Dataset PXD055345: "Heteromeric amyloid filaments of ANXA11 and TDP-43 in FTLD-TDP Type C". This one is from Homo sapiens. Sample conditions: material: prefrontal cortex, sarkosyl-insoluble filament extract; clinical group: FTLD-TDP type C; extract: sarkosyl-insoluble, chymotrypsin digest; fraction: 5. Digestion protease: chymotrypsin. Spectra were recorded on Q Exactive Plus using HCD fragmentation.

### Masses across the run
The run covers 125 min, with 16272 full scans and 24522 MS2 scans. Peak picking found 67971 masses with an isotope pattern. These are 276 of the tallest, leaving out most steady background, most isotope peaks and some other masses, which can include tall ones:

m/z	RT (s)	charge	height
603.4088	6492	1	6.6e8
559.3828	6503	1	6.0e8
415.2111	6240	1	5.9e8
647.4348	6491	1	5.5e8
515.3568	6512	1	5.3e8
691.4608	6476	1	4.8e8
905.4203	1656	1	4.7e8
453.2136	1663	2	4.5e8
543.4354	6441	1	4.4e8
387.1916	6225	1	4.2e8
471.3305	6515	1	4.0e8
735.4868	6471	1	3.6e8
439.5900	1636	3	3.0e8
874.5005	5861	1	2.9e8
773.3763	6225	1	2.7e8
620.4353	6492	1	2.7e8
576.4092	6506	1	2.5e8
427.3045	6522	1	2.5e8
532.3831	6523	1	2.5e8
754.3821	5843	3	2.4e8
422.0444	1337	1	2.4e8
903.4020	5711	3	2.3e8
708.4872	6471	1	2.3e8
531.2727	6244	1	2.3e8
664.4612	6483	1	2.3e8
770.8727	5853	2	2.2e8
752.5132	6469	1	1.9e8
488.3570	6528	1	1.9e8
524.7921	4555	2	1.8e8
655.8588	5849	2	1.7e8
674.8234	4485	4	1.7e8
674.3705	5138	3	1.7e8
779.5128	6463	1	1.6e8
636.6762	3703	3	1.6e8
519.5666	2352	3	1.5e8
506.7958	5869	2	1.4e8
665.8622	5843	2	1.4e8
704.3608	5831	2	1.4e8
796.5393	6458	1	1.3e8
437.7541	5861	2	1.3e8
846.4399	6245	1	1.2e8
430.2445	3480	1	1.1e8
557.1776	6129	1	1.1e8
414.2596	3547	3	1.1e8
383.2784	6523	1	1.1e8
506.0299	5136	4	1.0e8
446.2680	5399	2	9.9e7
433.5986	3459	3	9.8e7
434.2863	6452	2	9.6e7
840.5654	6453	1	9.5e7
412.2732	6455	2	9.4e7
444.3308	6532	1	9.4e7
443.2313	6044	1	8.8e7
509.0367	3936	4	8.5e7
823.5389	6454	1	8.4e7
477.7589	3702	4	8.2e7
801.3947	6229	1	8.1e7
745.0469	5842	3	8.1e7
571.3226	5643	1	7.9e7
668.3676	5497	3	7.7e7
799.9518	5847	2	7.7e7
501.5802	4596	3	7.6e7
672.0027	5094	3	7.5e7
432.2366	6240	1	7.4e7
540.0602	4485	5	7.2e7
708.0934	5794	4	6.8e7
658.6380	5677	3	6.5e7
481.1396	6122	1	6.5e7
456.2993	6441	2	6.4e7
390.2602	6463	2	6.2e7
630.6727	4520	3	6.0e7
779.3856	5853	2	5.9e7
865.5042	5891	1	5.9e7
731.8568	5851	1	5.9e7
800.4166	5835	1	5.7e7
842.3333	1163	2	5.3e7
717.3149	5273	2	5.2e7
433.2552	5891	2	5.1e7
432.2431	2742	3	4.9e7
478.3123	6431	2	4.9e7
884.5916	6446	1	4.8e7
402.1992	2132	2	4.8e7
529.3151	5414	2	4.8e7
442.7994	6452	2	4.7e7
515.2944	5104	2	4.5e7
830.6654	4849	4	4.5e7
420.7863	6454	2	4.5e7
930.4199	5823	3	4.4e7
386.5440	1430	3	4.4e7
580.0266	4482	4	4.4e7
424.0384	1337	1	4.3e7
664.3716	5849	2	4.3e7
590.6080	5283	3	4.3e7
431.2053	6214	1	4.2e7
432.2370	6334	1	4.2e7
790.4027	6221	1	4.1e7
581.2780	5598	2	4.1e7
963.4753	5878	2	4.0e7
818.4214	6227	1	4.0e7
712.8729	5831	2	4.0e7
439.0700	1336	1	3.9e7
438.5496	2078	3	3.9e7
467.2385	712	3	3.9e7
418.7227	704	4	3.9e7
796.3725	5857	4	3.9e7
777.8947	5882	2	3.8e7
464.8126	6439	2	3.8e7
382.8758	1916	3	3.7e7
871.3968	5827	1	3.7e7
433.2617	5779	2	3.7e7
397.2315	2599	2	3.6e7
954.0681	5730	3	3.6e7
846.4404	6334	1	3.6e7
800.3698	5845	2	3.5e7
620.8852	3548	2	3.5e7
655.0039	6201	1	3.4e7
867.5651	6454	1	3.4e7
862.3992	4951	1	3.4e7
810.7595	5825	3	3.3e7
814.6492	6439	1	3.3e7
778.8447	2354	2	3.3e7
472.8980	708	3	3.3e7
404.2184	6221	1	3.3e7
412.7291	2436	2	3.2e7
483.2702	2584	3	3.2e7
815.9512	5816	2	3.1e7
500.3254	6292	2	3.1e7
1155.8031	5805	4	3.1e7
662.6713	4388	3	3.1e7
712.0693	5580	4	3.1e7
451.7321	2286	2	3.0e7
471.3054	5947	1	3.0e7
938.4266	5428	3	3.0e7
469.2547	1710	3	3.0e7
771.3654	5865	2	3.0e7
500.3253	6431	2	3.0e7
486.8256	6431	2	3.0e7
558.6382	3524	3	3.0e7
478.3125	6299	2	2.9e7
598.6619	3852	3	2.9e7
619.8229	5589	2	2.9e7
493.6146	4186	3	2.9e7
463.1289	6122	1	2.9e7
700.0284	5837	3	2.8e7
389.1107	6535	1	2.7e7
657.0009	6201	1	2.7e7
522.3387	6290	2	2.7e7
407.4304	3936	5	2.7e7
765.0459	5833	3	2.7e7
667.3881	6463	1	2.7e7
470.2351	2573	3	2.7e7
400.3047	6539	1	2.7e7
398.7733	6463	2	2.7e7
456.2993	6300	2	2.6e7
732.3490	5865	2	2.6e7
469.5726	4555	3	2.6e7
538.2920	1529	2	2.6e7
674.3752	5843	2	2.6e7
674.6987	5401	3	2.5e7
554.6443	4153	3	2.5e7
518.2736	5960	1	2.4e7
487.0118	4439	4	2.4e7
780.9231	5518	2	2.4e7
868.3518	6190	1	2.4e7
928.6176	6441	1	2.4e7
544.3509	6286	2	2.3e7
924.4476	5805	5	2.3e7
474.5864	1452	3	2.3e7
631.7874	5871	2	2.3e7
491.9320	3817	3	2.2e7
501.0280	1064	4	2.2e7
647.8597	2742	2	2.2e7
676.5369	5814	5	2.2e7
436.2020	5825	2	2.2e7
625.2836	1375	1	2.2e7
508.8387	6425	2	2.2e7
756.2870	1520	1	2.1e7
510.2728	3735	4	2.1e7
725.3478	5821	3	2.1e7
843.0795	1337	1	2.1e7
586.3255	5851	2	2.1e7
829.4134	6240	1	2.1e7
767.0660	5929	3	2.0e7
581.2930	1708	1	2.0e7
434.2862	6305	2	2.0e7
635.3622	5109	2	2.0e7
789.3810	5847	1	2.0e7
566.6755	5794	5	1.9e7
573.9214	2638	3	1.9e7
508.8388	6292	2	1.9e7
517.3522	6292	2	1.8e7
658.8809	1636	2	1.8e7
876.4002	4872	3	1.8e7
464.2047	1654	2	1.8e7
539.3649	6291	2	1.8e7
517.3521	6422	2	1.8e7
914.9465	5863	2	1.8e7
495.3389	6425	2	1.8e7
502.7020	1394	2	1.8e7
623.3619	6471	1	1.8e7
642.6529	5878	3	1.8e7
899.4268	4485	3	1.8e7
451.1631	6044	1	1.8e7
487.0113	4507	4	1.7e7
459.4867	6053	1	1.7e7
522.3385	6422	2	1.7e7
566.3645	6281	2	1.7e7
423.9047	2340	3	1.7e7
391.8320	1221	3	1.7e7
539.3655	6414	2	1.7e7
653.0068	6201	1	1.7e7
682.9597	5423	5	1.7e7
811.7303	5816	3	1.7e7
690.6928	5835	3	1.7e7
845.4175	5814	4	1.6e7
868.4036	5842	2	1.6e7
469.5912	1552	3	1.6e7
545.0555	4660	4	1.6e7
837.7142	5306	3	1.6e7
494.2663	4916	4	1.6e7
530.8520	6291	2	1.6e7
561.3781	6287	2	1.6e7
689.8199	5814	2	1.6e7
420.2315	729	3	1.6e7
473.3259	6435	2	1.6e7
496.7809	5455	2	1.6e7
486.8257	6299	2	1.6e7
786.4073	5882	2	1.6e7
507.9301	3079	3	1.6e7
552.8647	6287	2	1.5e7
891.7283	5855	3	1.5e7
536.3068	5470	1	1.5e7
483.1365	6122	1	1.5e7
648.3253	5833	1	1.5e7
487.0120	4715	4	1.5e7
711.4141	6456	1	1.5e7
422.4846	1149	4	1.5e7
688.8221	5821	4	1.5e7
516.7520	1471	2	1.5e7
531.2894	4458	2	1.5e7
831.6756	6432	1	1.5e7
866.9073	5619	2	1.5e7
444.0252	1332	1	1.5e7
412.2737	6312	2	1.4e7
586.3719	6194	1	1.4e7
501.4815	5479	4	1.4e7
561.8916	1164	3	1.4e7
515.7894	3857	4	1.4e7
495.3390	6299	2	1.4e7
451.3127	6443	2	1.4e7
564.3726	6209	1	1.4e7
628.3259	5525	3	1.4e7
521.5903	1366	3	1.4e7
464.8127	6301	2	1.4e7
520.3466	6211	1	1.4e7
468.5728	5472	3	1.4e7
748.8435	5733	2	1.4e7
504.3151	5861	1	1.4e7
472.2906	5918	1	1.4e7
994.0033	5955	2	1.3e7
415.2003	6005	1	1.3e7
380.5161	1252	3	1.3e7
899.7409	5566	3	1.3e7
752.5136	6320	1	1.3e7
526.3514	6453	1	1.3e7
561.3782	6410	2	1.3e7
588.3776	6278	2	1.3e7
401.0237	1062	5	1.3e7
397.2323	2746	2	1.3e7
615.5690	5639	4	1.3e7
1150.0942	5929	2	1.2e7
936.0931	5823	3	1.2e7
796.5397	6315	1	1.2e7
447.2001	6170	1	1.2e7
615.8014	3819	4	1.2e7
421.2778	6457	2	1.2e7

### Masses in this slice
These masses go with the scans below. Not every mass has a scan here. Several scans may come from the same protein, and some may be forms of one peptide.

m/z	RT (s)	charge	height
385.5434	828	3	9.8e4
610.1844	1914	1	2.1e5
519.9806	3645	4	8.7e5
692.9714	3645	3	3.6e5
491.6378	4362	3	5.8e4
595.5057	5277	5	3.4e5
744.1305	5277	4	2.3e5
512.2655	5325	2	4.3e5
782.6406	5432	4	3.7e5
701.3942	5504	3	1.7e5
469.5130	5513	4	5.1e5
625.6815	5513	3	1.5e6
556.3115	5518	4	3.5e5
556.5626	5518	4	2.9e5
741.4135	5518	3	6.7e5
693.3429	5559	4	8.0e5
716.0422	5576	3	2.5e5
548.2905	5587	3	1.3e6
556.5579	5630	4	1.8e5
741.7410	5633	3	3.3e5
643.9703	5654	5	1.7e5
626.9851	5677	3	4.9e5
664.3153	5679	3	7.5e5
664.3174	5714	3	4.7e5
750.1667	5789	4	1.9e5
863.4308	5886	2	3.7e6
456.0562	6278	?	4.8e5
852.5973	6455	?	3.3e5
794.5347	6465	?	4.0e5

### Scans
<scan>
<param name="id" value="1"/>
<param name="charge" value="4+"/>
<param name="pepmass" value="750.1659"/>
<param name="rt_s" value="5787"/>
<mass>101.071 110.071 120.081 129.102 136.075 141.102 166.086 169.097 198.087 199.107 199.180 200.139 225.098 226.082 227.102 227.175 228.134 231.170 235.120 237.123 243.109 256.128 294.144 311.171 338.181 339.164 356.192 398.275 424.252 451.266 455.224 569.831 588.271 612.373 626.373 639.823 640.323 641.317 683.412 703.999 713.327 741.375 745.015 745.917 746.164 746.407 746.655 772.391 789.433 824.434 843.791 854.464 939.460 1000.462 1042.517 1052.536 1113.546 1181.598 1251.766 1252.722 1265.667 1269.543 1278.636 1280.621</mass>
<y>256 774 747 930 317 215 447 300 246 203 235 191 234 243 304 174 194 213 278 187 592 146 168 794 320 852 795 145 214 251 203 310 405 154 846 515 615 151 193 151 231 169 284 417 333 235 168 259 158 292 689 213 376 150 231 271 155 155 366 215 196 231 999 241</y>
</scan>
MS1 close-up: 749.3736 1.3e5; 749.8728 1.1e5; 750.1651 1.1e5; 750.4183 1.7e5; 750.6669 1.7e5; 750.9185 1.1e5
Ions assigned: {"166.086": "y1", "237.123": "y2", "824.434": "y8", "939.460": "y9", "1052.536": "y10", "1181.598": "y11", "1278.636": "y12", "639.823": "y12++", "843.791": "y26+++", "243.109": "b2", "356.192": "b3", "225.098": "b2-H2O", "226.082": "b2-NH3", "338.181": "b3-H2O", "339.164": "b3-NH3", "451.266": "b4-H2O", "101.071": "a1", "745.917": "p-NH3++++", "141.102": "int. PA-CO", "169.097": "int. PA", "199.107": "int. PE-CO", "199.180": "int. II-CO", "200.139": "int. AK", "227.102": "int. PE", "227.175": "int. II", "228.134": "int. NI", "256.128": "int. PAS", "398.275": "int. GKVI", "120.081": "immonium F", "640.323": "y12++ iso1", "746.164": "p-NH3++++ iso1"}
Candidate sequences:
1. QNIIPASTGAAKAVGKVIPELN[Deamidated]GKLTGMAF (prob. 90%)

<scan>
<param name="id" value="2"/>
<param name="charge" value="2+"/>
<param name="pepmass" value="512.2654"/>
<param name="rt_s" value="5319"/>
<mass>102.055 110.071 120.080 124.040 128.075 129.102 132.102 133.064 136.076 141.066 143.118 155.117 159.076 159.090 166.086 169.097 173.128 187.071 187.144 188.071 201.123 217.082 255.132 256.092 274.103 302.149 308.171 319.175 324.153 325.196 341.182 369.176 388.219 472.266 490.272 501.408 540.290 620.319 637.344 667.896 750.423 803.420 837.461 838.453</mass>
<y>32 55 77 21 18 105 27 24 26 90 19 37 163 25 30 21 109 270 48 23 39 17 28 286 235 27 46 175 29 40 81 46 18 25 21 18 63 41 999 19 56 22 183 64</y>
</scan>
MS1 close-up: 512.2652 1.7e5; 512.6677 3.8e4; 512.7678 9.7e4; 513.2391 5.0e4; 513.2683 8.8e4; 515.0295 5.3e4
Ions assigned: {"166.086": "y1", "540.290": "y4", "637.344": "y5", "319.175": "y5++", "750.423": "y6", "837.461": "y7", "187.071": "b2", "274.103": "b3", "620.319": "y5-NH3", "256.092": "b3-H2O", "369.176": "b4-H2O", "159.076": "a2", "169.097": "int. PA", "173.128": "int. SL-CO", "201.123": "int. SL", "217.082": "int. ES", "325.196": "int. PAR", "472.266": "int. PARF", "102.055": "immonium E", "120.080": "immonium F"}
Candidate sequences:
1. GESLPARFF (prob. 99%)

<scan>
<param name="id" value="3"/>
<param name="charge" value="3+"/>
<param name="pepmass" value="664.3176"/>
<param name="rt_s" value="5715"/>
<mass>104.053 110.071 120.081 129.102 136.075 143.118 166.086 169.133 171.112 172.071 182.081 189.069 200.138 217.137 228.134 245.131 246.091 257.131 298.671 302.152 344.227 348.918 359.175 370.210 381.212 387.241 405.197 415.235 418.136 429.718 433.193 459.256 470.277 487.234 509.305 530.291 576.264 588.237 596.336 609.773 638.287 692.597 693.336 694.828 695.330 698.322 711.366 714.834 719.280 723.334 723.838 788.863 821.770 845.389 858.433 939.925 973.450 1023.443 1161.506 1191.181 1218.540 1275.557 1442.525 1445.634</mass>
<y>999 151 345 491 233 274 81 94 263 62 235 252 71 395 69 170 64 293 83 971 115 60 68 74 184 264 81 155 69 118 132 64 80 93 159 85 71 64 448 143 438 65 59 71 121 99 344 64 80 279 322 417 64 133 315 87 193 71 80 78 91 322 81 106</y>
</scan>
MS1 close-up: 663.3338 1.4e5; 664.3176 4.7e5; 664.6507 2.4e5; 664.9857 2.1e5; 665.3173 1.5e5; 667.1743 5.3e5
Ions assigned: {"182.081": "y1", "381.212": "y3", "509.305": "y4", "596.336": "y5", "298.671": "y5++", "711.366": "y6", "858.433": "y7", "429.718": "y7++", "973.450": "y8", "487.234": "y8++", "1161.506": "y10", "1218.540": "y11", "609.773": "y11++", "1275.557": "y12", "638.287": "y12++", "694.828": "y13++", "723.334": "y14++", "788.863": "y15++", "845.389": "y16++", "171.112": "b2", "302.152": "b3", "415.235": "b4", "714.834": "y14-NH3++", "143.118": "a2", "387.241": "a4", "172.071": "int. GGG", "189.069": "int. GM", "200.138": "int. KA", "217.137": "int. MI-CO", "228.134": "int. GLG", "245.131": "int. MI", "246.091": "int. GGM", "344.227": "int. SKK", "359.175": "int. MGLG", "433.193": "int. GMIM", "459.256": "int. DSKK", "104.053": "immonium M", "120.081": "immonium F", "136.075": "immonium Y", "723.838": "y14++ iso1"}
Candidate sequences:
1. LGMIMGLGGGMDFDSKKAY (prob. 99%)

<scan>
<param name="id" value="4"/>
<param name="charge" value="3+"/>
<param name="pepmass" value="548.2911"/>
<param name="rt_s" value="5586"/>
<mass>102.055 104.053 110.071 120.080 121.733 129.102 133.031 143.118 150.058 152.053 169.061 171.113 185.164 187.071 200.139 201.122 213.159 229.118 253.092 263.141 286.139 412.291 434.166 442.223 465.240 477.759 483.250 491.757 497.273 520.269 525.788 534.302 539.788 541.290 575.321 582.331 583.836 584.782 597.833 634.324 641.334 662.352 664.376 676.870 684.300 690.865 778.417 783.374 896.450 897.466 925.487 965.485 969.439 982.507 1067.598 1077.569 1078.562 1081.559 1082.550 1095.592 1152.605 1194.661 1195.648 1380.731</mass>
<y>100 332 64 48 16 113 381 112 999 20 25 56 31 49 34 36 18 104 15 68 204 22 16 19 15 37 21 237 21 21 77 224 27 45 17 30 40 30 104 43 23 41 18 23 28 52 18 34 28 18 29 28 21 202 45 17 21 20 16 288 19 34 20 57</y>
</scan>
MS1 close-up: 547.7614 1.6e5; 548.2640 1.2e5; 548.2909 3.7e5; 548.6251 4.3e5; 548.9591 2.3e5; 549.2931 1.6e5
Ions assigned: {"150.058": "y1", "263.141": "y2", "200.139": "b2", "412.291": "b4", "664.376": "b6", "778.417": "b7", "925.487": "b8", "982.507": "b9", "491.757": "b9++", "1095.592": "b10", "1194.661": "b11", "597.833": "b11++", "662.352": "b12++", "1380.731": "b13", "690.865": "b13++", "965.485": "b9-NH3", "1078.562": "b10-NH3", "539.788": "b10-NH3++", "1067.598": "a10", "143.118": "int. GI-CO", "169.061": "int. EG-H2O", "171.113": "int. GI", "185.164": "int. VI-CO", "187.071": "int. EG", "201.122": "int. VE-CO", "213.159": "int. VI", "229.118": "int. VE", "253.092": "int. HD", "286.139": "int. VEG", "434.166": "int. DNFG", "102.055": "immonium E", "104.053": "immonium M", "110.071": "immonium H", "120.080": "immonium F"}
Candidate sequences:
1. AKVIHDNFGIVEGLM (prob. 98%)

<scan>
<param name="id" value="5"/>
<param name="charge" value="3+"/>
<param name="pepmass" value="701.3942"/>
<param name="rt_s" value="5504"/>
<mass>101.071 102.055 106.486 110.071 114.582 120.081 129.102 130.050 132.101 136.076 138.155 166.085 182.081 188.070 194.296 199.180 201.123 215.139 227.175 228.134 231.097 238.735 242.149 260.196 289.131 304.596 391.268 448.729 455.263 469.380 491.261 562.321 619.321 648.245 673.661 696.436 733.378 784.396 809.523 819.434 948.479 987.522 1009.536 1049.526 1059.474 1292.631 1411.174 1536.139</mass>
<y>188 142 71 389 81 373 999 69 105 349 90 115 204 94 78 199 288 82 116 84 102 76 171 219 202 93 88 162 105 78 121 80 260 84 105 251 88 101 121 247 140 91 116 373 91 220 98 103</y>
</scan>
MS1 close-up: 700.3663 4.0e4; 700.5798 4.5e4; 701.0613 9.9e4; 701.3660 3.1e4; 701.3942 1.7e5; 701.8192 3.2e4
Ions assigned: {"132.101": "y1", "260.196": "y2", "491.261": "y4", "619.321": "y5", "819.434": "y7", "948.479": "y8", "1049.526": "y9", "1292.631": "y12", "227.175": "b2", "696.436": "b6", "809.523": "b7", "199.180": "a2", "455.263": "int. VNQI", "101.071": "immonium Q", "102.055": "immonium E"}
Candidate sequences:
1. LLKVNQIGSVTESLQAC[Carbamidomethyl]KL with an M+1 precursor (prob. 65%)
2. LLKVNQIGSVTESIQAC[Carbamidomethyl]KL with an M+1 precursor (prob. 30%)
I/L variants: identical fragment masses.

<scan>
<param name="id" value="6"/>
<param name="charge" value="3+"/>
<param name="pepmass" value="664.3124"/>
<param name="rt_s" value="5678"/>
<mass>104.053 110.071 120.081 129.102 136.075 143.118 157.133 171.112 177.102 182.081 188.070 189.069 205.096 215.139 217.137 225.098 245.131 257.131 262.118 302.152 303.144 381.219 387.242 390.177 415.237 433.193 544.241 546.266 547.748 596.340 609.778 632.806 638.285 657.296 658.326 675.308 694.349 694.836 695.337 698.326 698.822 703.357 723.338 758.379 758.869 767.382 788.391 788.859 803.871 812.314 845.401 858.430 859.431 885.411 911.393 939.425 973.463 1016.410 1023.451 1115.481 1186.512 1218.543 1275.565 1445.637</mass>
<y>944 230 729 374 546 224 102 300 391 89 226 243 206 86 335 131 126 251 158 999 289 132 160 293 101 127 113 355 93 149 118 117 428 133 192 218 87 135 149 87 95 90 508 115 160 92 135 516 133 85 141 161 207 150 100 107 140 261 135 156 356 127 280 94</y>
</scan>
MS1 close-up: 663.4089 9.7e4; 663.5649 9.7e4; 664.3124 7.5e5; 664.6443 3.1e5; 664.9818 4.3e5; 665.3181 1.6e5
Same precursor as scan 3. The peaks in common include that scan's y8, y11, y11++, y12, y12++, y14++, y15++ and y16++.
Ions assigned: {"182.081": "y1", "596.340": "y5", "858.430": "y7", "973.463": "y8", "1218.543": "y11", "609.778": "y11++", "1275.565": "y12", "638.285": "y12++", "723.338": "y14++", "788.859": "y15++", "845.401": "y16++", "939.425": "y18++", "171.112": "b2", "302.152": "b3", "415.237": "b4", "544.241": "y9-NH3++", "143.118": "a2", "387.242": "a4", "189.069": "int. GM", "217.137": "int. MI-CO", "245.131": "int. MI", "433.193": "int. GMIM", "104.053": "immonium M", "120.081": "immonium F", "136.075": "immonium Y"}
Candidate sequences:
1. LGMIMGLGGGMDFDSKKAY (prob. 90%)

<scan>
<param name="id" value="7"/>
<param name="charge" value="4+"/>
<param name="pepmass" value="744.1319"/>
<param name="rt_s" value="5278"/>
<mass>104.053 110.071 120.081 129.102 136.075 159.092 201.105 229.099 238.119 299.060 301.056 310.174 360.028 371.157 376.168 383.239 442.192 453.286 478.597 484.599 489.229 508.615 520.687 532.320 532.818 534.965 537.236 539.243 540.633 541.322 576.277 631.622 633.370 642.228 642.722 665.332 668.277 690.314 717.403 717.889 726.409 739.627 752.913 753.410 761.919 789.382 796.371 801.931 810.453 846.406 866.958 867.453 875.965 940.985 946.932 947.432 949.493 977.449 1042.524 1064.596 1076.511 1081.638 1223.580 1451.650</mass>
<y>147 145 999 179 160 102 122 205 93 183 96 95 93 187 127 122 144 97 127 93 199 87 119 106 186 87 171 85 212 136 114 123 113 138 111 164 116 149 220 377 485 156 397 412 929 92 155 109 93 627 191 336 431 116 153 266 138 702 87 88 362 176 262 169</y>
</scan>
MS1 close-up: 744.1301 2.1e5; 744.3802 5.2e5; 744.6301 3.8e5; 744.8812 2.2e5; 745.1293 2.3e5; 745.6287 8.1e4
Ions assigned: {"310.174": "y2", "576.277": "y4", "690.314": "y5", "789.382": "y6", "846.406": "y7", "977.449": "y8", "489.229": "y8++", "1076.511": "y9", "1223.580": "y10", "946.932": "y17++", "631.622": "y17+++", "1081.638": "b11", "541.322": "b11++", "633.370": "b13++", "726.409": "b15++", "484.599": "b15+++", "761.919": "b16++", "810.453": "b17++", "540.633": "b17+++", "875.965": "b18++", "949.493": "b19++", "453.286": "b9-H2O++", "532.320": "b11-H2O++", "532.818": "b11-NH3++", "717.403": "b15-H2O++", "717.889": "b15-NH3++", "752.913": "b16-H2O++", "753.410": "b16-NH3++", "801.931": "b17-NH3++", "866.958": "b18-H2O++", "867.453": "b18-NH3++", "940.985": "b19-NH3++", "739.627": "p-H2O++++", "201.105": "int. PM-CO", "229.099": "int. PM", "371.157": "int. PSAD", "376.168": "int. PMF", "442.192": "int. PSADA", "539.243": "int. PSADAP", "104.053": "immonium M", "110.071": "immonium H", "120.081": "immonium F", "136.075": "immonium Y", "947.432": "y17++ iso1"}
Candidate sequences:
1. QGGAKRVIISAPSADAPMFVMGVNHEKY (prob. 90%)

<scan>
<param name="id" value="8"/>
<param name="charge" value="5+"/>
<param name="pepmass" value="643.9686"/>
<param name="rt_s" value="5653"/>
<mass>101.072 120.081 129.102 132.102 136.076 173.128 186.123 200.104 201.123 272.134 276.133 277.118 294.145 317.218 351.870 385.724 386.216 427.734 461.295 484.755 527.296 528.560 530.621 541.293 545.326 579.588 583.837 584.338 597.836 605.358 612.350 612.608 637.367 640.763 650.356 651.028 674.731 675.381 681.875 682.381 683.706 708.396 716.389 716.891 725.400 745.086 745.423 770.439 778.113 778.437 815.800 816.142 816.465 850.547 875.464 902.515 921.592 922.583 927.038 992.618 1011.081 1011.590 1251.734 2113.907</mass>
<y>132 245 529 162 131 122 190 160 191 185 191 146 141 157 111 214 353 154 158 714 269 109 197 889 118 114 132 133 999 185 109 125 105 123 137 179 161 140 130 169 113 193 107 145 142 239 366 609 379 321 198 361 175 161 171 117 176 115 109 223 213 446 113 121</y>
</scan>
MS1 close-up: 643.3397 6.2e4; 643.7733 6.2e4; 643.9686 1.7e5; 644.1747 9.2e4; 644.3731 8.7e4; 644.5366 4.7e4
Ions assigned: {"132.102": "y1", "317.218": "y3", "545.326": "y5", "386.216": "y7++", "1011.590": "y21++", "674.731": "y21+++", "272.134": "b2", "427.734": "b8++", "484.755": "b9++", "541.293": "b10++", "597.836": "b11++", "681.875": "b13++", "725.400": "b14++", "875.464": "b18++", "650.356": "b20+++", "745.086": "b23+++", "778.113": "b24+++", "815.800": "b25+++", "708.396": "b7-H2O", "637.367": "b12-H2O++", "716.389": "b14-H2O++", "716.891": "b14-NH3++", "186.123": "int. GK", "200.104": "int. GAA", "101.072": "immonium Q", "682.381": "b13++ iso1", "745.423": "b23+++ iso1", "816.142": "b25+++ iso1"}
Candidate sequences:
1. RDGRGALQNIIPASTGAAKAVGKVIPELN[Deamidated]GKL (prob. 30%)
2. RDGRGALQNIIPASTGAAKAVGKVIPELNGKL with an M+1 precursor (prob. 20%)
A deamidated peptide is hard to tell from a heavier isotope of the unmodified one.

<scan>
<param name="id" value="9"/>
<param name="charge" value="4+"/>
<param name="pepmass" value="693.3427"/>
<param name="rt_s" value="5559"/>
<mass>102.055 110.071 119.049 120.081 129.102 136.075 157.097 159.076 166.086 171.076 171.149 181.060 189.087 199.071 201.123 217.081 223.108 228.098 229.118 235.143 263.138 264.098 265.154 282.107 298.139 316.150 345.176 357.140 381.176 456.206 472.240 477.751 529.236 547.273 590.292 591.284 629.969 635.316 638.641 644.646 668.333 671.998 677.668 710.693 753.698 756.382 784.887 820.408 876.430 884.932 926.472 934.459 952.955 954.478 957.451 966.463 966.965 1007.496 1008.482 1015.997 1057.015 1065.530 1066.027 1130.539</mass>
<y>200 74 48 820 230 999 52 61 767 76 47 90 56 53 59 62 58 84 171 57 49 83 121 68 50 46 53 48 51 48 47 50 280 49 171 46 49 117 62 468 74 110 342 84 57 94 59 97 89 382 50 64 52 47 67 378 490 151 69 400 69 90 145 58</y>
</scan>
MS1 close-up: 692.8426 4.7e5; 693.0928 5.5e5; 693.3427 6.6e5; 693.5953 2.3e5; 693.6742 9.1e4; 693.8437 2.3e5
Ions assigned: {"166.086": "y1", "265.154": "y2", "529.236": "b4", "477.751": "b8++", "756.382": "b13++", "784.887": "b14++", "820.408": "b15++", "547.273": "b15+++", "884.932": "b16++", "590.292": "b16+++", "966.463": "b17++", "644.646": "b17+++", "1015.997": "b18++", "677.668": "b18+++", "1065.530": "b19++", "710.693": "b19+++", "753.698": "b20+++", "957.451": "b17-H2O++", "1007.496": "b18-NH3++", "1057.015": "b19-NH3++", "129.102": "int. GV-CO", "157.097": "int. GV", "159.076": "int. TG", "171.076": "int. ST-H2O", "189.087": "int. ST", "199.071": "int. ES-H2O", "201.123": "int. VE-CO", "217.081": "int. ES", "229.118": "int. VE", "235.143": "int. YV-CO", "263.138": "int. YV", "298.139": "int. VES-H2O", "316.150": "int. VES", "345.176": "int. STGV", "102.055": "immonium E", "120.081": "immonium F", "136.075": "immonium Y", "966.965": "b17++ iso1", "1066.027": "b19++ iso1"}
Candidate sequences:
1. QERDPSKIKWGDAGAEYVVESTGVF with an M+2 precursor (prob. 99%)

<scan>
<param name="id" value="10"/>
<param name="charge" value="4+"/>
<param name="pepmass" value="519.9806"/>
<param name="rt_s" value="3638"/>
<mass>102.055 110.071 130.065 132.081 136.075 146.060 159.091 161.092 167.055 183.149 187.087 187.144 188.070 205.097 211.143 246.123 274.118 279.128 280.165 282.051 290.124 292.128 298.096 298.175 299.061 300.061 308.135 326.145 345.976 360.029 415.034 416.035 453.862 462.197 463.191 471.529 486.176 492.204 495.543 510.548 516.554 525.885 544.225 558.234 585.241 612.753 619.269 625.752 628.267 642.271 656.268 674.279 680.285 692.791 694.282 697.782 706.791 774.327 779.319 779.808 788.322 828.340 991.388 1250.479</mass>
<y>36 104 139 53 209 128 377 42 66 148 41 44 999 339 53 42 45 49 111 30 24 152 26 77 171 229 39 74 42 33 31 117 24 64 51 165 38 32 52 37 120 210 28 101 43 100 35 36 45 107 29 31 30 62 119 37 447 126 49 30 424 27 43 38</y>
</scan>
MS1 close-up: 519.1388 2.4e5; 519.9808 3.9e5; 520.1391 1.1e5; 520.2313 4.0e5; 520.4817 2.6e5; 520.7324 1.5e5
Ions assigned: {"205.097": "y1", "292.128": "y2", "326.145": "b3", "486.176": "b4", "585.241": "b5", "642.271": "b11++", "706.791": "b12++", "471.529": "b12+++", "788.322": "b13++", "525.885": "b13+++", "558.234": "b14+++", "187.087": "y1-H2O", "274.118": "y2-H2O", "308.135": "b3-H2O", "697.782": "b12-H2O++", "779.319": "b13-H2O++", "779.808": "b13-NH3++", "828.340": "b14-NH3++", "161.092": "a2", "183.149": "int. PL-CO", "211.143": "int. PL", "280.165": "int. PLS-H2O", "298.096": "int. HC[Carbamidomethyl]", "298.175": "int. PLS", "102.055": "immonium E", "110.071": "immonium H", "136.075": "immonium Y", "159.091": "immonium W"}
Candidate sequences:
1. TSHC[Carbamidomethyl]VSASC[Carbamidomethyl]RHEYPLSW (prob. 99%)

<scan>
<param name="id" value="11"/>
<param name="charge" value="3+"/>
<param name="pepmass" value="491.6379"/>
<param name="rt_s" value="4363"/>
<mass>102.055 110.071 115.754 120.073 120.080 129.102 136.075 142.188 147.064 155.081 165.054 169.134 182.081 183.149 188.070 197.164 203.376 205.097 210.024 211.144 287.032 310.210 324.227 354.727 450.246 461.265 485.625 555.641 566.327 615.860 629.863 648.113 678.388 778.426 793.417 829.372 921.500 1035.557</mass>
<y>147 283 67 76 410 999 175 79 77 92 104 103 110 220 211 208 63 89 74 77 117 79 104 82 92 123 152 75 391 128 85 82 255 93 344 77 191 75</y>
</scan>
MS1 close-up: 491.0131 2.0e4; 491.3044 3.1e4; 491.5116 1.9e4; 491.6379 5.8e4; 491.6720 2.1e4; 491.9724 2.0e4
Ions assigned: {"182.081": "y1", "678.388": "y5", "793.417": "y6", "921.500": "y7", "461.265": "y7++", "566.327": "y9++", "615.860": "y10++", "324.227": "b3-NH3", "211.144": "b4-NH3++", "485.625": "p-NH3+++", "310.210": "int. IVP", "136.075": "immonium Y"}
Candidate sequences:
1. KIVPIKDIRNLY with an M+1 precursor (prob. 99%)

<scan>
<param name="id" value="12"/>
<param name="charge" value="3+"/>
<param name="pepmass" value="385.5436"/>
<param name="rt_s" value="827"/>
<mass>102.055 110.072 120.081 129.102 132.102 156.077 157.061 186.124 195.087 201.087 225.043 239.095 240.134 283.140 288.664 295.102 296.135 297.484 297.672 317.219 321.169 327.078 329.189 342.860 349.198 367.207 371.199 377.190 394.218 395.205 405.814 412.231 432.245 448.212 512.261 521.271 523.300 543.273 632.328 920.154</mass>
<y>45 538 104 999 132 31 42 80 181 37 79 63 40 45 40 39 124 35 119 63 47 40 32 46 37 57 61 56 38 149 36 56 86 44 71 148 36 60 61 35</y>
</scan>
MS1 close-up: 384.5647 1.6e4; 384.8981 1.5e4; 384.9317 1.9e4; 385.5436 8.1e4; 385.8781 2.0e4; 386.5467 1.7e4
Ions assigned: {"132.102": "y1", "317.219": "y3", "432.245": "y4", "632.328": "y6", "195.087": "b2", "296.135": "b3", "395.205": "b4", "523.300": "b5", "297.672": "b6++", "448.212": "b9++", "512.261": "b10++", "543.273": "y5-H2O", "377.190": "b4-H2O", "288.664": "b6-H2O++", "367.207": "a4", "186.124": "int. GK", "201.087": "int. AE", "102.055": "immonium E", "110.072": "immonium H"}
Candidate sequences:
1. HGTVKAEN[Deamidated]GKL (prob. 99%)

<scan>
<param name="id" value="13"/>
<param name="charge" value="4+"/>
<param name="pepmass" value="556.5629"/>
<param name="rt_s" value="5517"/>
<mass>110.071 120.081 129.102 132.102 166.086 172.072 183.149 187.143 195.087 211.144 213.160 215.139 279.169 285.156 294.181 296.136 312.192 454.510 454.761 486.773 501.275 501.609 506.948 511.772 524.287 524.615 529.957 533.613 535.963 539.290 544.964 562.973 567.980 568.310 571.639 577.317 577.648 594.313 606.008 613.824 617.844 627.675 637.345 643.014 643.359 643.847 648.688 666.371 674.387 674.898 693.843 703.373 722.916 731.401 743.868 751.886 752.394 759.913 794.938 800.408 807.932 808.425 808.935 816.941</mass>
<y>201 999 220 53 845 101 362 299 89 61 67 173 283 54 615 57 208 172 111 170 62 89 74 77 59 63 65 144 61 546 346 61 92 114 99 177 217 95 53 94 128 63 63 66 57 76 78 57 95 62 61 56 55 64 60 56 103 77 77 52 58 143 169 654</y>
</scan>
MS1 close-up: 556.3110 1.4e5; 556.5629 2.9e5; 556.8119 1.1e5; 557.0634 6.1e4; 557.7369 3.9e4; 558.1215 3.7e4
Ions assigned: {"166.086": "y1", "279.169": "y2", "195.087": "b2", "296.136": "b3", "511.772": "b10++", "568.310": "b11++", "617.844": "b12++", "674.387": "b13++", "731.401": "b14++", "759.913": "b15++", "506.948": "b15+++", "816.941": "b16++", "544.964": "b16+++", "577.317": "b17+++", "648.688": "b19+++", "807.932": "b16-H2O++", "808.425": "b16-NH3++", "172.072": "int. NG", "183.149": "int. PI-CO", "187.143": "int. IT-CO", "211.144": "int. PI", "213.160": "int. LV", "215.139": "int. IT", "285.156": "int. ING", "294.181": "int. PIT-H2O", "312.192": "int. PIT", "110.071": "immonium H", "120.081": "immonium F", "577.648": "b17+++ iso1"}
Candidate sequences:
1. HGTVKAENGKLVINGNPITIF with an M+1 precursor (prob. 99%)

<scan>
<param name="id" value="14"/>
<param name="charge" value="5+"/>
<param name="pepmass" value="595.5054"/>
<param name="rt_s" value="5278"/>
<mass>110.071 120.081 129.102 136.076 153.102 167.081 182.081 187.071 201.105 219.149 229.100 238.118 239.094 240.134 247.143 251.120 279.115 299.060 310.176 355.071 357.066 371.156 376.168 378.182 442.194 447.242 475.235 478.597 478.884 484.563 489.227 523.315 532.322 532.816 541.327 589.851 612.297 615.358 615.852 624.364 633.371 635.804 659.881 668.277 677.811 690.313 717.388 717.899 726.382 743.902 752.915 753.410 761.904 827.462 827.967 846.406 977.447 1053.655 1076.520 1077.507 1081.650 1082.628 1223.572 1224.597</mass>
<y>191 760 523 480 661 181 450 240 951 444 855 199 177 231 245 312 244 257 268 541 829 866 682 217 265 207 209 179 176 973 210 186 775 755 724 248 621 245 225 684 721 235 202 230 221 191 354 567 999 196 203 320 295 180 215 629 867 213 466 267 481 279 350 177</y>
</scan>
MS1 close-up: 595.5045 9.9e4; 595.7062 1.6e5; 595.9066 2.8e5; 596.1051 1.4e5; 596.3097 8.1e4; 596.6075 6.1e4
The same neutral mass as scan 7, at another charge and at about the same time. Recurring here: that scan's b13++, y2, y5, y7, y8, y8++, y9 and y10.
Ions assigned: {"182.081": "y1", "310.176": "y2", "690.313": "y5", "846.406": "y7", "977.447": "y8", "489.227": "y8++", "1076.520": "y9", "1223.572": "y10", "612.297": "y10++", "677.811": "y11++", "484.563": "y12+++", "1081.650": "b11", "541.327": "b11++", "589.851": "b12++", "633.371": "b13++", "532.322": "b11-H2O++", "532.816": "b11-NH3++", "624.364": "b13-H2O++", "659.881": "b14-H2O++", "717.388": "b15-H2O++", "717.899": "b15-NH3++", "752.915": "b16-H2O++", "753.410": "b16-NH3++", "1053.655": "a11", "187.071": "int. AD", "201.105": "int. PM-CO", "219.149": "int. FV-CO", "229.100": "int. PM", "247.143": "int. FV", "251.120": "int. MF-CO", "279.115": "int. MF", "371.156": "int. PSAD", "376.168": "int. PMF", "378.182": "int. MFV", "442.194": "int. PSADA", "475.235": "int. PMFV", "110.071": "immonium H", "120.081": "immonium F", "136.076": "immonium Y"}
Candidate sequences:
1. QGGAKRVIISAPSADAPMFVMGVNHEKY (prob. 90%)

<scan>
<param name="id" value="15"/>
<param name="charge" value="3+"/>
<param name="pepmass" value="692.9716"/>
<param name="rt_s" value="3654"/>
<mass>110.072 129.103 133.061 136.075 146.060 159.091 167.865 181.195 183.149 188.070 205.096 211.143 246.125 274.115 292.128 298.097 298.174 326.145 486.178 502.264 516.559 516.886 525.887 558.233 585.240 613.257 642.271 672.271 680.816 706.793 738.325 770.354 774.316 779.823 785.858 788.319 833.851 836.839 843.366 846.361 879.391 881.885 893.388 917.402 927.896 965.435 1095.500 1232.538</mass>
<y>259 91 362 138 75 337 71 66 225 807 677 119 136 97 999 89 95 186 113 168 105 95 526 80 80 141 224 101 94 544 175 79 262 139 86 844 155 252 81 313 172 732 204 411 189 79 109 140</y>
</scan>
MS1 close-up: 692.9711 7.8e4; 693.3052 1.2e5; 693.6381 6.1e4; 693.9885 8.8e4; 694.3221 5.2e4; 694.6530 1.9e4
Same neutral mass as scan 10, at another charge and at about the same time. The peaks in common include scan 10's b3, b4, b5, b11++, b12++, b13++, y1 and y2.
Ions assigned: {"205.096": "y1", "292.128": "y2", "502.264": "y4", "326.145": "b3", "486.178": "b4", "585.240": "b5", "672.271": "b6", "642.271": "b11++", "706.793": "b12++", "788.319": "b13++", "836.839": "b14++", "893.388": "b15++", "274.115": "y2-H2O", "738.325": "y12-NH3++", "927.896": "b16-H2O++", "183.149": "int. PL-CO", "211.143": "int. PL", "298.097": "int. HC[Carbamidomethyl]", "298.174": "int. PLS", "110.072": "immonium H", "136.075": "immonium Y", "159.091": "immonium W"}
Candidate sequences:
1. TSHC[Carbamidomethyl]VSASC[Carbamidomethyl]RHEYPLSW (prob. 99%)

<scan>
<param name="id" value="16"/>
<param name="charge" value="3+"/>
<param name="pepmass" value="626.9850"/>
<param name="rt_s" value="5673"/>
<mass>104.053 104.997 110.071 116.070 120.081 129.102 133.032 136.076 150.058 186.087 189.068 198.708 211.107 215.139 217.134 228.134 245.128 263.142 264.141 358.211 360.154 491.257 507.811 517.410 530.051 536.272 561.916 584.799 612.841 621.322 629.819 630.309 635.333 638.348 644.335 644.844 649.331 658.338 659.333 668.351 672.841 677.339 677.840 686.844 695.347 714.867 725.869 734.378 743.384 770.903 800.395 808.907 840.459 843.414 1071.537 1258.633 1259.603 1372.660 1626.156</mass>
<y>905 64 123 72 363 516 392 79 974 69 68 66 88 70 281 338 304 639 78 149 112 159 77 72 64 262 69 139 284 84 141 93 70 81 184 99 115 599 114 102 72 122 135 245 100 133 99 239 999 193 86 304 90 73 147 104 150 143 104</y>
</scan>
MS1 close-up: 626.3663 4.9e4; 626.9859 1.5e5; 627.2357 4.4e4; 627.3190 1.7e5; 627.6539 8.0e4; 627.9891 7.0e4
Ions assigned: {"150.058": "y1", "263.142": "y2", "228.134": "b2", "1071.537": "b10", "536.272": "b10++", "584.799": "b11++", "658.338": "b12++", "714.867": "b13++", "743.384": "b14++", "808.907": "b15++", "211.107": "b2-NH3", "649.331": "b12-H2O++", "734.378": "b14-H2O++", "800.395": "b15-NH3++", "186.087": "int. GQ", "189.068": "int. GM", "217.134": "int. PF-CO", "245.128": "int. PF", "358.211": "int. PFL", "360.154": "int. DPF", "104.053": "immonium M", "120.081": "immonium F"}
Candidate sequences:
1. INKEKAGQSDPFLGMIM (prob. 99%)

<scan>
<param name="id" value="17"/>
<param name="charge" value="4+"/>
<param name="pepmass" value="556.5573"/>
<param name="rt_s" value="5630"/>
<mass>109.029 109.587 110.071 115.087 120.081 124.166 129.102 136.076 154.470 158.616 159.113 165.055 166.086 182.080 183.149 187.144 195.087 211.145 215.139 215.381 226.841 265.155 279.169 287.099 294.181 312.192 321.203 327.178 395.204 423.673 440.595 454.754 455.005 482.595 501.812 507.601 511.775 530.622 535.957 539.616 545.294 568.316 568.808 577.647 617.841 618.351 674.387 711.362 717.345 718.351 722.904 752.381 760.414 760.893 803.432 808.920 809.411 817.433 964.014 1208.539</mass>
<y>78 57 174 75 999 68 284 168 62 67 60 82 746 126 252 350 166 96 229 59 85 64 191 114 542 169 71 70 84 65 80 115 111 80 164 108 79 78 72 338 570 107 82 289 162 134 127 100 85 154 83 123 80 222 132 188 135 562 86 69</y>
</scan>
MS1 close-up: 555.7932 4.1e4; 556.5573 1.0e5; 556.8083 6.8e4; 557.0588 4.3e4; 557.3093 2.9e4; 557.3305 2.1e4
Ions assigned: {"166.086": "y1", "279.169": "y2", "195.087": "b2", "395.204": "b4", "511.775": "b10++", "568.316": "b11++", "617.841": "b12++", "674.387": "b13++", "760.414": "b15++", "817.433": "b16++", "545.294": "b16+++", "577.647": "b17+++", "722.904": "b14-H2O++", "808.920": "b16-NH3++", "964.014": "b19-H2O++", "183.149": "int. PI-CO", "187.144": "int. IT-CO", "211.145": "int. PI", "215.139": "int. IT", "287.099": "int. N[Deamidated]GN", "294.181": "int. PIT-H2O", "312.192": "int. PIT", "110.071": "immonium H", "120.081": "immonium F"}
Candidate sequences:
1. HGTVKAENGKLVIN[Deamidated]GNPITIF (prob. 95%)

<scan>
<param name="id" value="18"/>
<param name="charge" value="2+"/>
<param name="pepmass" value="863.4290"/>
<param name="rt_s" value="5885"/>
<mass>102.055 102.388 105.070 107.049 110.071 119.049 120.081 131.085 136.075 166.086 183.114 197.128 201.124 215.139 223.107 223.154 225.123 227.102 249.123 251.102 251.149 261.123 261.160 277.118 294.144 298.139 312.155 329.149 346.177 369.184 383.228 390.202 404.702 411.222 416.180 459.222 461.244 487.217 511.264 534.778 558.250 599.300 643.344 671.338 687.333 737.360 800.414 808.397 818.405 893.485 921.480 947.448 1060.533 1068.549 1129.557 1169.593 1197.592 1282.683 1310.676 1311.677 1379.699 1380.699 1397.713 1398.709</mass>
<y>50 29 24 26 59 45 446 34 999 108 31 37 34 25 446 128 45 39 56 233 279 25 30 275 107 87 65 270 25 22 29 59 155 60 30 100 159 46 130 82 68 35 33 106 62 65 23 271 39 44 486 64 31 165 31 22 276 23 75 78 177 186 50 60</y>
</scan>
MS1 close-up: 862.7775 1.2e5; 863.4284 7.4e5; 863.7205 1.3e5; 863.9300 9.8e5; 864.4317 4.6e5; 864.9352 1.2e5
Ions assigned: {"166.086": "y1", "329.149": "y2", "416.180": "y3", "251.149": "b2", "511.264": "b4", "737.360": "b6", "808.397": "b7", "404.702": "b7++", "921.480": "b8", "461.244": "b8++", "1068.549": "b9", "534.778": "b9++", "1197.592": "b10", "599.300": "b10++", "1310.676": "b11", "1397.713": "b12", "1379.699": "b12-H2O", "223.154": "a2", "893.485": "a8", "1169.593": "a10", "1282.683": "a11", "183.114": "int. IS-H2O", "201.124": "int. IS", "223.107": "int. SY-CO", "227.102": "int. PE", "249.123": "int. FE-CO", "251.102": "int. SY", "261.123": "int. PY", "261.160": "int. IF", "277.118": "int. FE", "298.139": "int. PEA", "390.202": "int. IFE", "411.222": "int. PEAI", "487.217": "int. PYPE", "671.338": "int. PYPEAI", "687.333": "int. PEAIFE", "102.055": "immonium E", "110.071": "immonium H", "120.081": "immonium F", "136.075": "immonium Y", "1311.677": "b11 iso1", "1380.699": "b12-H2O iso1", "1398.709": "b12 iso1"}
Candidate sequences:
1. HLPYPEAIFEISYF (prob. 99%)

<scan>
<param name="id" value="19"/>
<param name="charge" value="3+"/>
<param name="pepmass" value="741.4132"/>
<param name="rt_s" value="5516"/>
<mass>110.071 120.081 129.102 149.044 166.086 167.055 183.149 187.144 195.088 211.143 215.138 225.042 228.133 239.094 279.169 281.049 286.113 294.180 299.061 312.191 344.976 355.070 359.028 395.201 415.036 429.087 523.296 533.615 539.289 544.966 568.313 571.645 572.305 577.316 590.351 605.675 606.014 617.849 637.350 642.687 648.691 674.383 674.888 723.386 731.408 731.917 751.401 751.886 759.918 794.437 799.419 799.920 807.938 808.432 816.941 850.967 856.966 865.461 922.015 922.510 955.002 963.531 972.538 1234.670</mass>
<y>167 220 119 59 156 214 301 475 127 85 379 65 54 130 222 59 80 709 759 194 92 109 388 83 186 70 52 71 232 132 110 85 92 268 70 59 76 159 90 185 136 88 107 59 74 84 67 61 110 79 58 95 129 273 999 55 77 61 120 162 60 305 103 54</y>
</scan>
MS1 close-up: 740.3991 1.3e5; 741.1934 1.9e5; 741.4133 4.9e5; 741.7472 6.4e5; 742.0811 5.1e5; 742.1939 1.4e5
Against scan 17, the neutral mass is about 0.98 Da lighter. Shared peaks include that scan's b2, b4, b11++, b12++, b13++, y1 and y2. Moved by the same mass, divided by the ion's charge: scan 17's b15++ to 759.918, b16++ to 816.941.
Ions assigned: {"166.086": "y1", "279.169": "y2", "590.351": "y5", "195.088": "b2", "395.201": "b4", "523.296": "b5", "723.386": "b7", "568.313": "b11++", "1234.670": "b12", "617.849": "b12++", "674.383": "b13++", "731.408": "b14++", "759.918": "b15++", "816.941": "b16++", "865.461": "b17++", "922.015": "b18++", "972.538": "b19++", "577.316": "b6-NH3", "751.401": "b15-NH3++", "807.938": "b16-H2O++", "808.432": "b16-NH3++", "856.966": "b17-NH3++", "963.531": "b19-H2O++", "286.113": "int. NGN", "294.180": "int. PIT-H2O", "312.191": "int. PIT", "110.071": "immonium H", "120.081": "immonium F", "674.888": "b13++ iso1", "922.510": "b18++ iso1"}
Candidate sequences:
1. HGTVKAENGKLVINGNPITIF (prob. 99%)

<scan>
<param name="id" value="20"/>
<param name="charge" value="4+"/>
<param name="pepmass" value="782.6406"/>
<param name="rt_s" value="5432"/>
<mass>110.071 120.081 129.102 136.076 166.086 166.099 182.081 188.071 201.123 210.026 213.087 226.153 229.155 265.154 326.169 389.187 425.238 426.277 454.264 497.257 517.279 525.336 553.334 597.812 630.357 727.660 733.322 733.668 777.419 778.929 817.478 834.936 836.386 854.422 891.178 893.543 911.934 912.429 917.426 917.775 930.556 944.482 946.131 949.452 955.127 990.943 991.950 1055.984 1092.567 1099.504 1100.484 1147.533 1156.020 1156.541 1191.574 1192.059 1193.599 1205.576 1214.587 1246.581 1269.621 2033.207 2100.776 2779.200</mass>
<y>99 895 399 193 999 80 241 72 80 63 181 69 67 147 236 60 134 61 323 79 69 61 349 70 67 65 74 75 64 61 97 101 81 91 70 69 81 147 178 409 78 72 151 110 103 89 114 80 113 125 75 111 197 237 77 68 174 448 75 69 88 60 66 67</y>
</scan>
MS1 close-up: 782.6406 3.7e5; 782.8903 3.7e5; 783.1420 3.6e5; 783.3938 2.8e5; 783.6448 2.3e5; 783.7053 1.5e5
Ions assigned: {"166.086": "y1", "265.154": "y2", "817.478": "y7", "930.556": "y8", "389.187": "b3", "517.279": "b4", "630.357": "b5", "777.419": "b6", "497.257": "b8++", "1092.567": "b9", "854.422": "b14++", "911.934": "b15++", "991.950": "b16++", "1055.984": "b17++", "1099.504": "b18++", "733.322": "b18+++", "1156.020": "b19++", "1205.576": "b20++", "1269.621": "b21++", "917.426": "b23+++", "955.127": "b24+++", "1147.533": "b19-NH3++", "201.123": "int. VT", "213.087": "int. PD", "226.153": "int. PK", "326.169": "int. PDI", "425.238": "int. PDIV", "454.264": "int. KPDI", "120.081": "immonium F", "912.429": "b15++ iso1"}
Candidate sequences:
1. MKEKIFSEVTPKC[Carbamidomethyl]EDC[Carbamidomethyl]QSLVKPDIVF (prob. 98%)

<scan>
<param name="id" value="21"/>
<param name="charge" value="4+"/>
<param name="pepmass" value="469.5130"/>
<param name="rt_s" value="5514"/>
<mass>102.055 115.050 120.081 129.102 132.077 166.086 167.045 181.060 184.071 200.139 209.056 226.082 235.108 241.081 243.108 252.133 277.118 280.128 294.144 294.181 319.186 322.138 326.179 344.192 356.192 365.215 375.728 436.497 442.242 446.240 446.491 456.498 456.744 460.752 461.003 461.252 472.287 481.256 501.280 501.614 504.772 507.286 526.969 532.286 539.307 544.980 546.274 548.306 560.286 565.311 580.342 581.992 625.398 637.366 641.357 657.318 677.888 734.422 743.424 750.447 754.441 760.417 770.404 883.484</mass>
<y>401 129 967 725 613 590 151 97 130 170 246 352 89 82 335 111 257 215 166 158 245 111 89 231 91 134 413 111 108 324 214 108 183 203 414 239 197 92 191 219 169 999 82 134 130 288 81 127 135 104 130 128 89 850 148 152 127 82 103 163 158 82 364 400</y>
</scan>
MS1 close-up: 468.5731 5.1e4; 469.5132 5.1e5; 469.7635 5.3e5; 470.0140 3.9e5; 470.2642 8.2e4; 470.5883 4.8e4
Ions assigned: {"166.086": "y1", "294.181": "y2", "365.215": "y3", "580.342": "y5", "637.366": "y6", "319.186": "y6++", "750.447": "y7", "375.728": "y7++", "504.772": "y9++", "507.286": "y13+++", "544.980": "y14+++", "243.108": "b2", "356.192": "b3", "560.286": "y10-H2O++", "226.082": "b2-NH3", "200.139": "int. KA", "344.192": "int. GSKA", "102.055": "immonium E", "120.081": "immonium F"}
Candidate sequences:
1. NQLLRIEEELGSKAKF (prob. 99%)

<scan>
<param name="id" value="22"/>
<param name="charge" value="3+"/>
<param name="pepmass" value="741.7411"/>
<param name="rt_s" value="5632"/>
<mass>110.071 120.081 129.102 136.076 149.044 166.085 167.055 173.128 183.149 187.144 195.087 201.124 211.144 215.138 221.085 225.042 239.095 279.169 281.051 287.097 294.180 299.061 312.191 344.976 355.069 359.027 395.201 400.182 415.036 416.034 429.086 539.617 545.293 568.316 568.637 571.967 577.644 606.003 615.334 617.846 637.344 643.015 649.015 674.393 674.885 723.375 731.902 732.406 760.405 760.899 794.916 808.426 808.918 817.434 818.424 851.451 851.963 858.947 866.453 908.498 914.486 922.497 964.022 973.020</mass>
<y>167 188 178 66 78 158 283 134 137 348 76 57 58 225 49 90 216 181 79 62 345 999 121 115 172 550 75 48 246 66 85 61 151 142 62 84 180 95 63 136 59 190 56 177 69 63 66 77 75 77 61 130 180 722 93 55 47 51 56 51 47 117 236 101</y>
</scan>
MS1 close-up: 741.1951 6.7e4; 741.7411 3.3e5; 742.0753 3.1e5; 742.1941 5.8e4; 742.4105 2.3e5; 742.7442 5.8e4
The same neutral mass as scan 17, at another charge and at about the same time. The peaks in common include that scan's b4, b11++, b12++, b13++, b15++, b16++, y1 and y2.
Ions assigned: {"166.085": "y1", "279.169": "y2", "195.087": "b2", "395.201": "b4", "723.375": "b7", "568.316": "b11++", "617.846": "b12++", "674.393": "b13++", "731.902": "b14++", "760.405": "b15++", "817.434": "b16++", "922.497": "b18++", "973.020": "b19++", "808.426": "b16-H2O++", "808.918": "b16-NH3++", "964.022": "b19-H2O++", "287.097": "int. N[Deamidated]GN", "294.180": "int. PIT-H2O", "312.191": "int. PIT", "400.182": "int. IN[Deamidated]GN", "110.071": "immonium H", "120.081": "immonium F", "732.406": "b14++ iso1"}
Candidate sequences:
1. HGTVKAENGKLVIN[Deamidated]GNPITIF (prob. 95%)

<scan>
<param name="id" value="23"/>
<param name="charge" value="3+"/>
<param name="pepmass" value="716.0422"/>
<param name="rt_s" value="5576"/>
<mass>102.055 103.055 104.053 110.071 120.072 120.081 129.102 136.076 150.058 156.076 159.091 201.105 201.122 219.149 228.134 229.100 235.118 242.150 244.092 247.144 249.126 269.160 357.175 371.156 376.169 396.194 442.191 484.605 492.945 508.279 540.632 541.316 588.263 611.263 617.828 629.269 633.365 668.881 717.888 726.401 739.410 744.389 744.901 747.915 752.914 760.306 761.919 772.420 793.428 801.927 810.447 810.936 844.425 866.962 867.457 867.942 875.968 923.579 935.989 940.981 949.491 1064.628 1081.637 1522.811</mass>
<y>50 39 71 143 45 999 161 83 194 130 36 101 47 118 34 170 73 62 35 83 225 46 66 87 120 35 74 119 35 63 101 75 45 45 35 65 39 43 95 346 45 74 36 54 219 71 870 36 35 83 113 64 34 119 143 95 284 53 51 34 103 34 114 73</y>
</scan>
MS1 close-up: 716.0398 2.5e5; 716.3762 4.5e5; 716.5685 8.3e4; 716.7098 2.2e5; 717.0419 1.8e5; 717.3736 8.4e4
Relative to scan 14, the neutral mass is about 827.39 Da lighter. The peaks in common include that scan's b11 and b13++. Shifted by that mass: that scan's y8 to 150.058 (y1 here), y10 to 396.194 (y3 here).
Ions assigned: {"150.058": "y1", "249.126": "y2", "396.194": "y3", "923.579": "b9", "1081.637": "b11", "633.365": "b13++", "668.881": "b14++", "726.401": "b15++", "1522.811": "b16", "761.919": "b16++", "810.447": "b17++", "875.968": "b18++", "949.491": "b19++", "844.425": "y16-NH3++", "1064.628": "b11-NH3", "717.888": "b15-NH3++", "752.914": "b16-H2O++", "801.927": "b17-NH3++", "866.962": "b18-H2O++", "867.457": "b18-NH3++", "940.981": "b19-NH3++", "201.105": "int. PM-CO", "201.122": "int. IS", "219.149": "int. FV-CO", "229.100": "int. PM", "247.144": "int. FV", "371.156": "int. PSAD", "376.169": "int. PMF", "442.191": "int. PSADA", "104.053": "immonium M", "120.081": "immonium F"}
Candidate sequences:
1. QGGAKRVIISAPSADAPMFVM (prob. 99%)

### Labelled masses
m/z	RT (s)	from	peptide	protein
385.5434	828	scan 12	HGTVKAEN[Deamidated]GKL	GAPDH
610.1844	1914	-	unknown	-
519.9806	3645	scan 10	TSHC[Carbamidomethyl]VSASC[Carbamidomethyl]RHEYPLSW	SIRT2
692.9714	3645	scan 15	TSHC[Carbamidomethyl]VSASC[Carbamidomethyl]RHEYPLSW	SIRT2
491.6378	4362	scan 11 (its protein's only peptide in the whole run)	KIVPIKDIRNLY with an M+1 precursor	IDE (rests on one peptide)
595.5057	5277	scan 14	QGGAKRVIISAPSADAPMFVMGVNHEKY	GAPDH
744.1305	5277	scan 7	QGGAKRVIISAPSADAPMFVMGVNHEKY	GAPDH
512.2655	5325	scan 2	GESLPARFF	SIRT2
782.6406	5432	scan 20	MKEKIFSEVTPKC[Carbamidomethyl]EDC[Carbamidomethyl]QSLVKPDIVF	SIRT2
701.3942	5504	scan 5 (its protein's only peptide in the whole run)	LLKVNQIGSVTESLQAC[Carbamidomethyl]KL with an M+1 precursor (I or L uncertain)	ENO1 (or a close relative) (rests on one peptide)
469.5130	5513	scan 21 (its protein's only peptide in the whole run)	NQLLRIEEELGSKAKF	ENO1 (rests on one peptide)
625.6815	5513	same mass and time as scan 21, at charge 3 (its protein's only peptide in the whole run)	NQLLRIEEELGSKAKF	ENO1 (rests on one peptide)
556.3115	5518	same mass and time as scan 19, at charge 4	HGTVKAENGKLVINGNPITIF	GAPDH
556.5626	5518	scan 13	HGTVKAENGKLVINGNPITIF with an M+1 precursor	GAPDH
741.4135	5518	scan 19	HGTVKAENGKLVINGNPITIF	GAPDH
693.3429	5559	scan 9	QERDPSKIKWGDAGAEYVVESTGVF with an M+2 precursor	GAPDH
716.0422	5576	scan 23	QGGAKRVIISAPSADAPMFVM	GAPDH
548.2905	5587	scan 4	AKVIHDNFGIVEGLM	GAPDH
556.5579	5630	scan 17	HGTVKAENGKLVIN[Deamidated]GNPITIF	GAPDH
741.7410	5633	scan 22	HGTVKAENGKLVIN[Deamidated]GNPITIF	GAPDH
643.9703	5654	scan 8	RDGRGALQNIIPASTGAAKAVGKVIPELN[Deamidated]GKL (only a guess)	GAPDH, if the peptide is right
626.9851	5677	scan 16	INKEKAGQSDPFLGMIM	SIRT2
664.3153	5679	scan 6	LGMIMGLGGGMDFDSKKAY	SIRT2
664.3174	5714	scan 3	LGMIMGLGGGMDFDSKKAY	SIRT2
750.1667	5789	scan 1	QNIIPASTGAAKAVGKVIPELN[Deamidated]GKLTGMAF	GAPDH
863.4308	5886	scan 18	HLPYPEAIFEISYF	SIRT2
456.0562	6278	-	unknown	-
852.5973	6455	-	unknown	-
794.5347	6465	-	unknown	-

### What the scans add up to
- Scans 1, 4, 7, 9, 12, 13, 14, 17, 19, 22 and 23: 7 peptides of Glyceraldehyde-3-phosphate dehydrogenase (GAPDH, P04406). These scans cover residues 57-102, 113-140, 161-175 and 204-233 of its 335 residues. Scan 8 may belong here too.
- Scans 2, 3, 6, 10, 15, 16, 18 and 20: 6 peptides of NAD-dependent protein deacetylase sirtuin-2 (SIRT2, Q8IXJ6). These scans cover residues 111-124, 192-234, 236-244 and 285-315 of its 389 residues.
- Scans 5 and 21: 2 peptides of Alpha-enolase (ENO1, P06733). These scans cover residues 341-359 and 408-423 of its 434 residues. 1 of the peptides could also come from a close relative.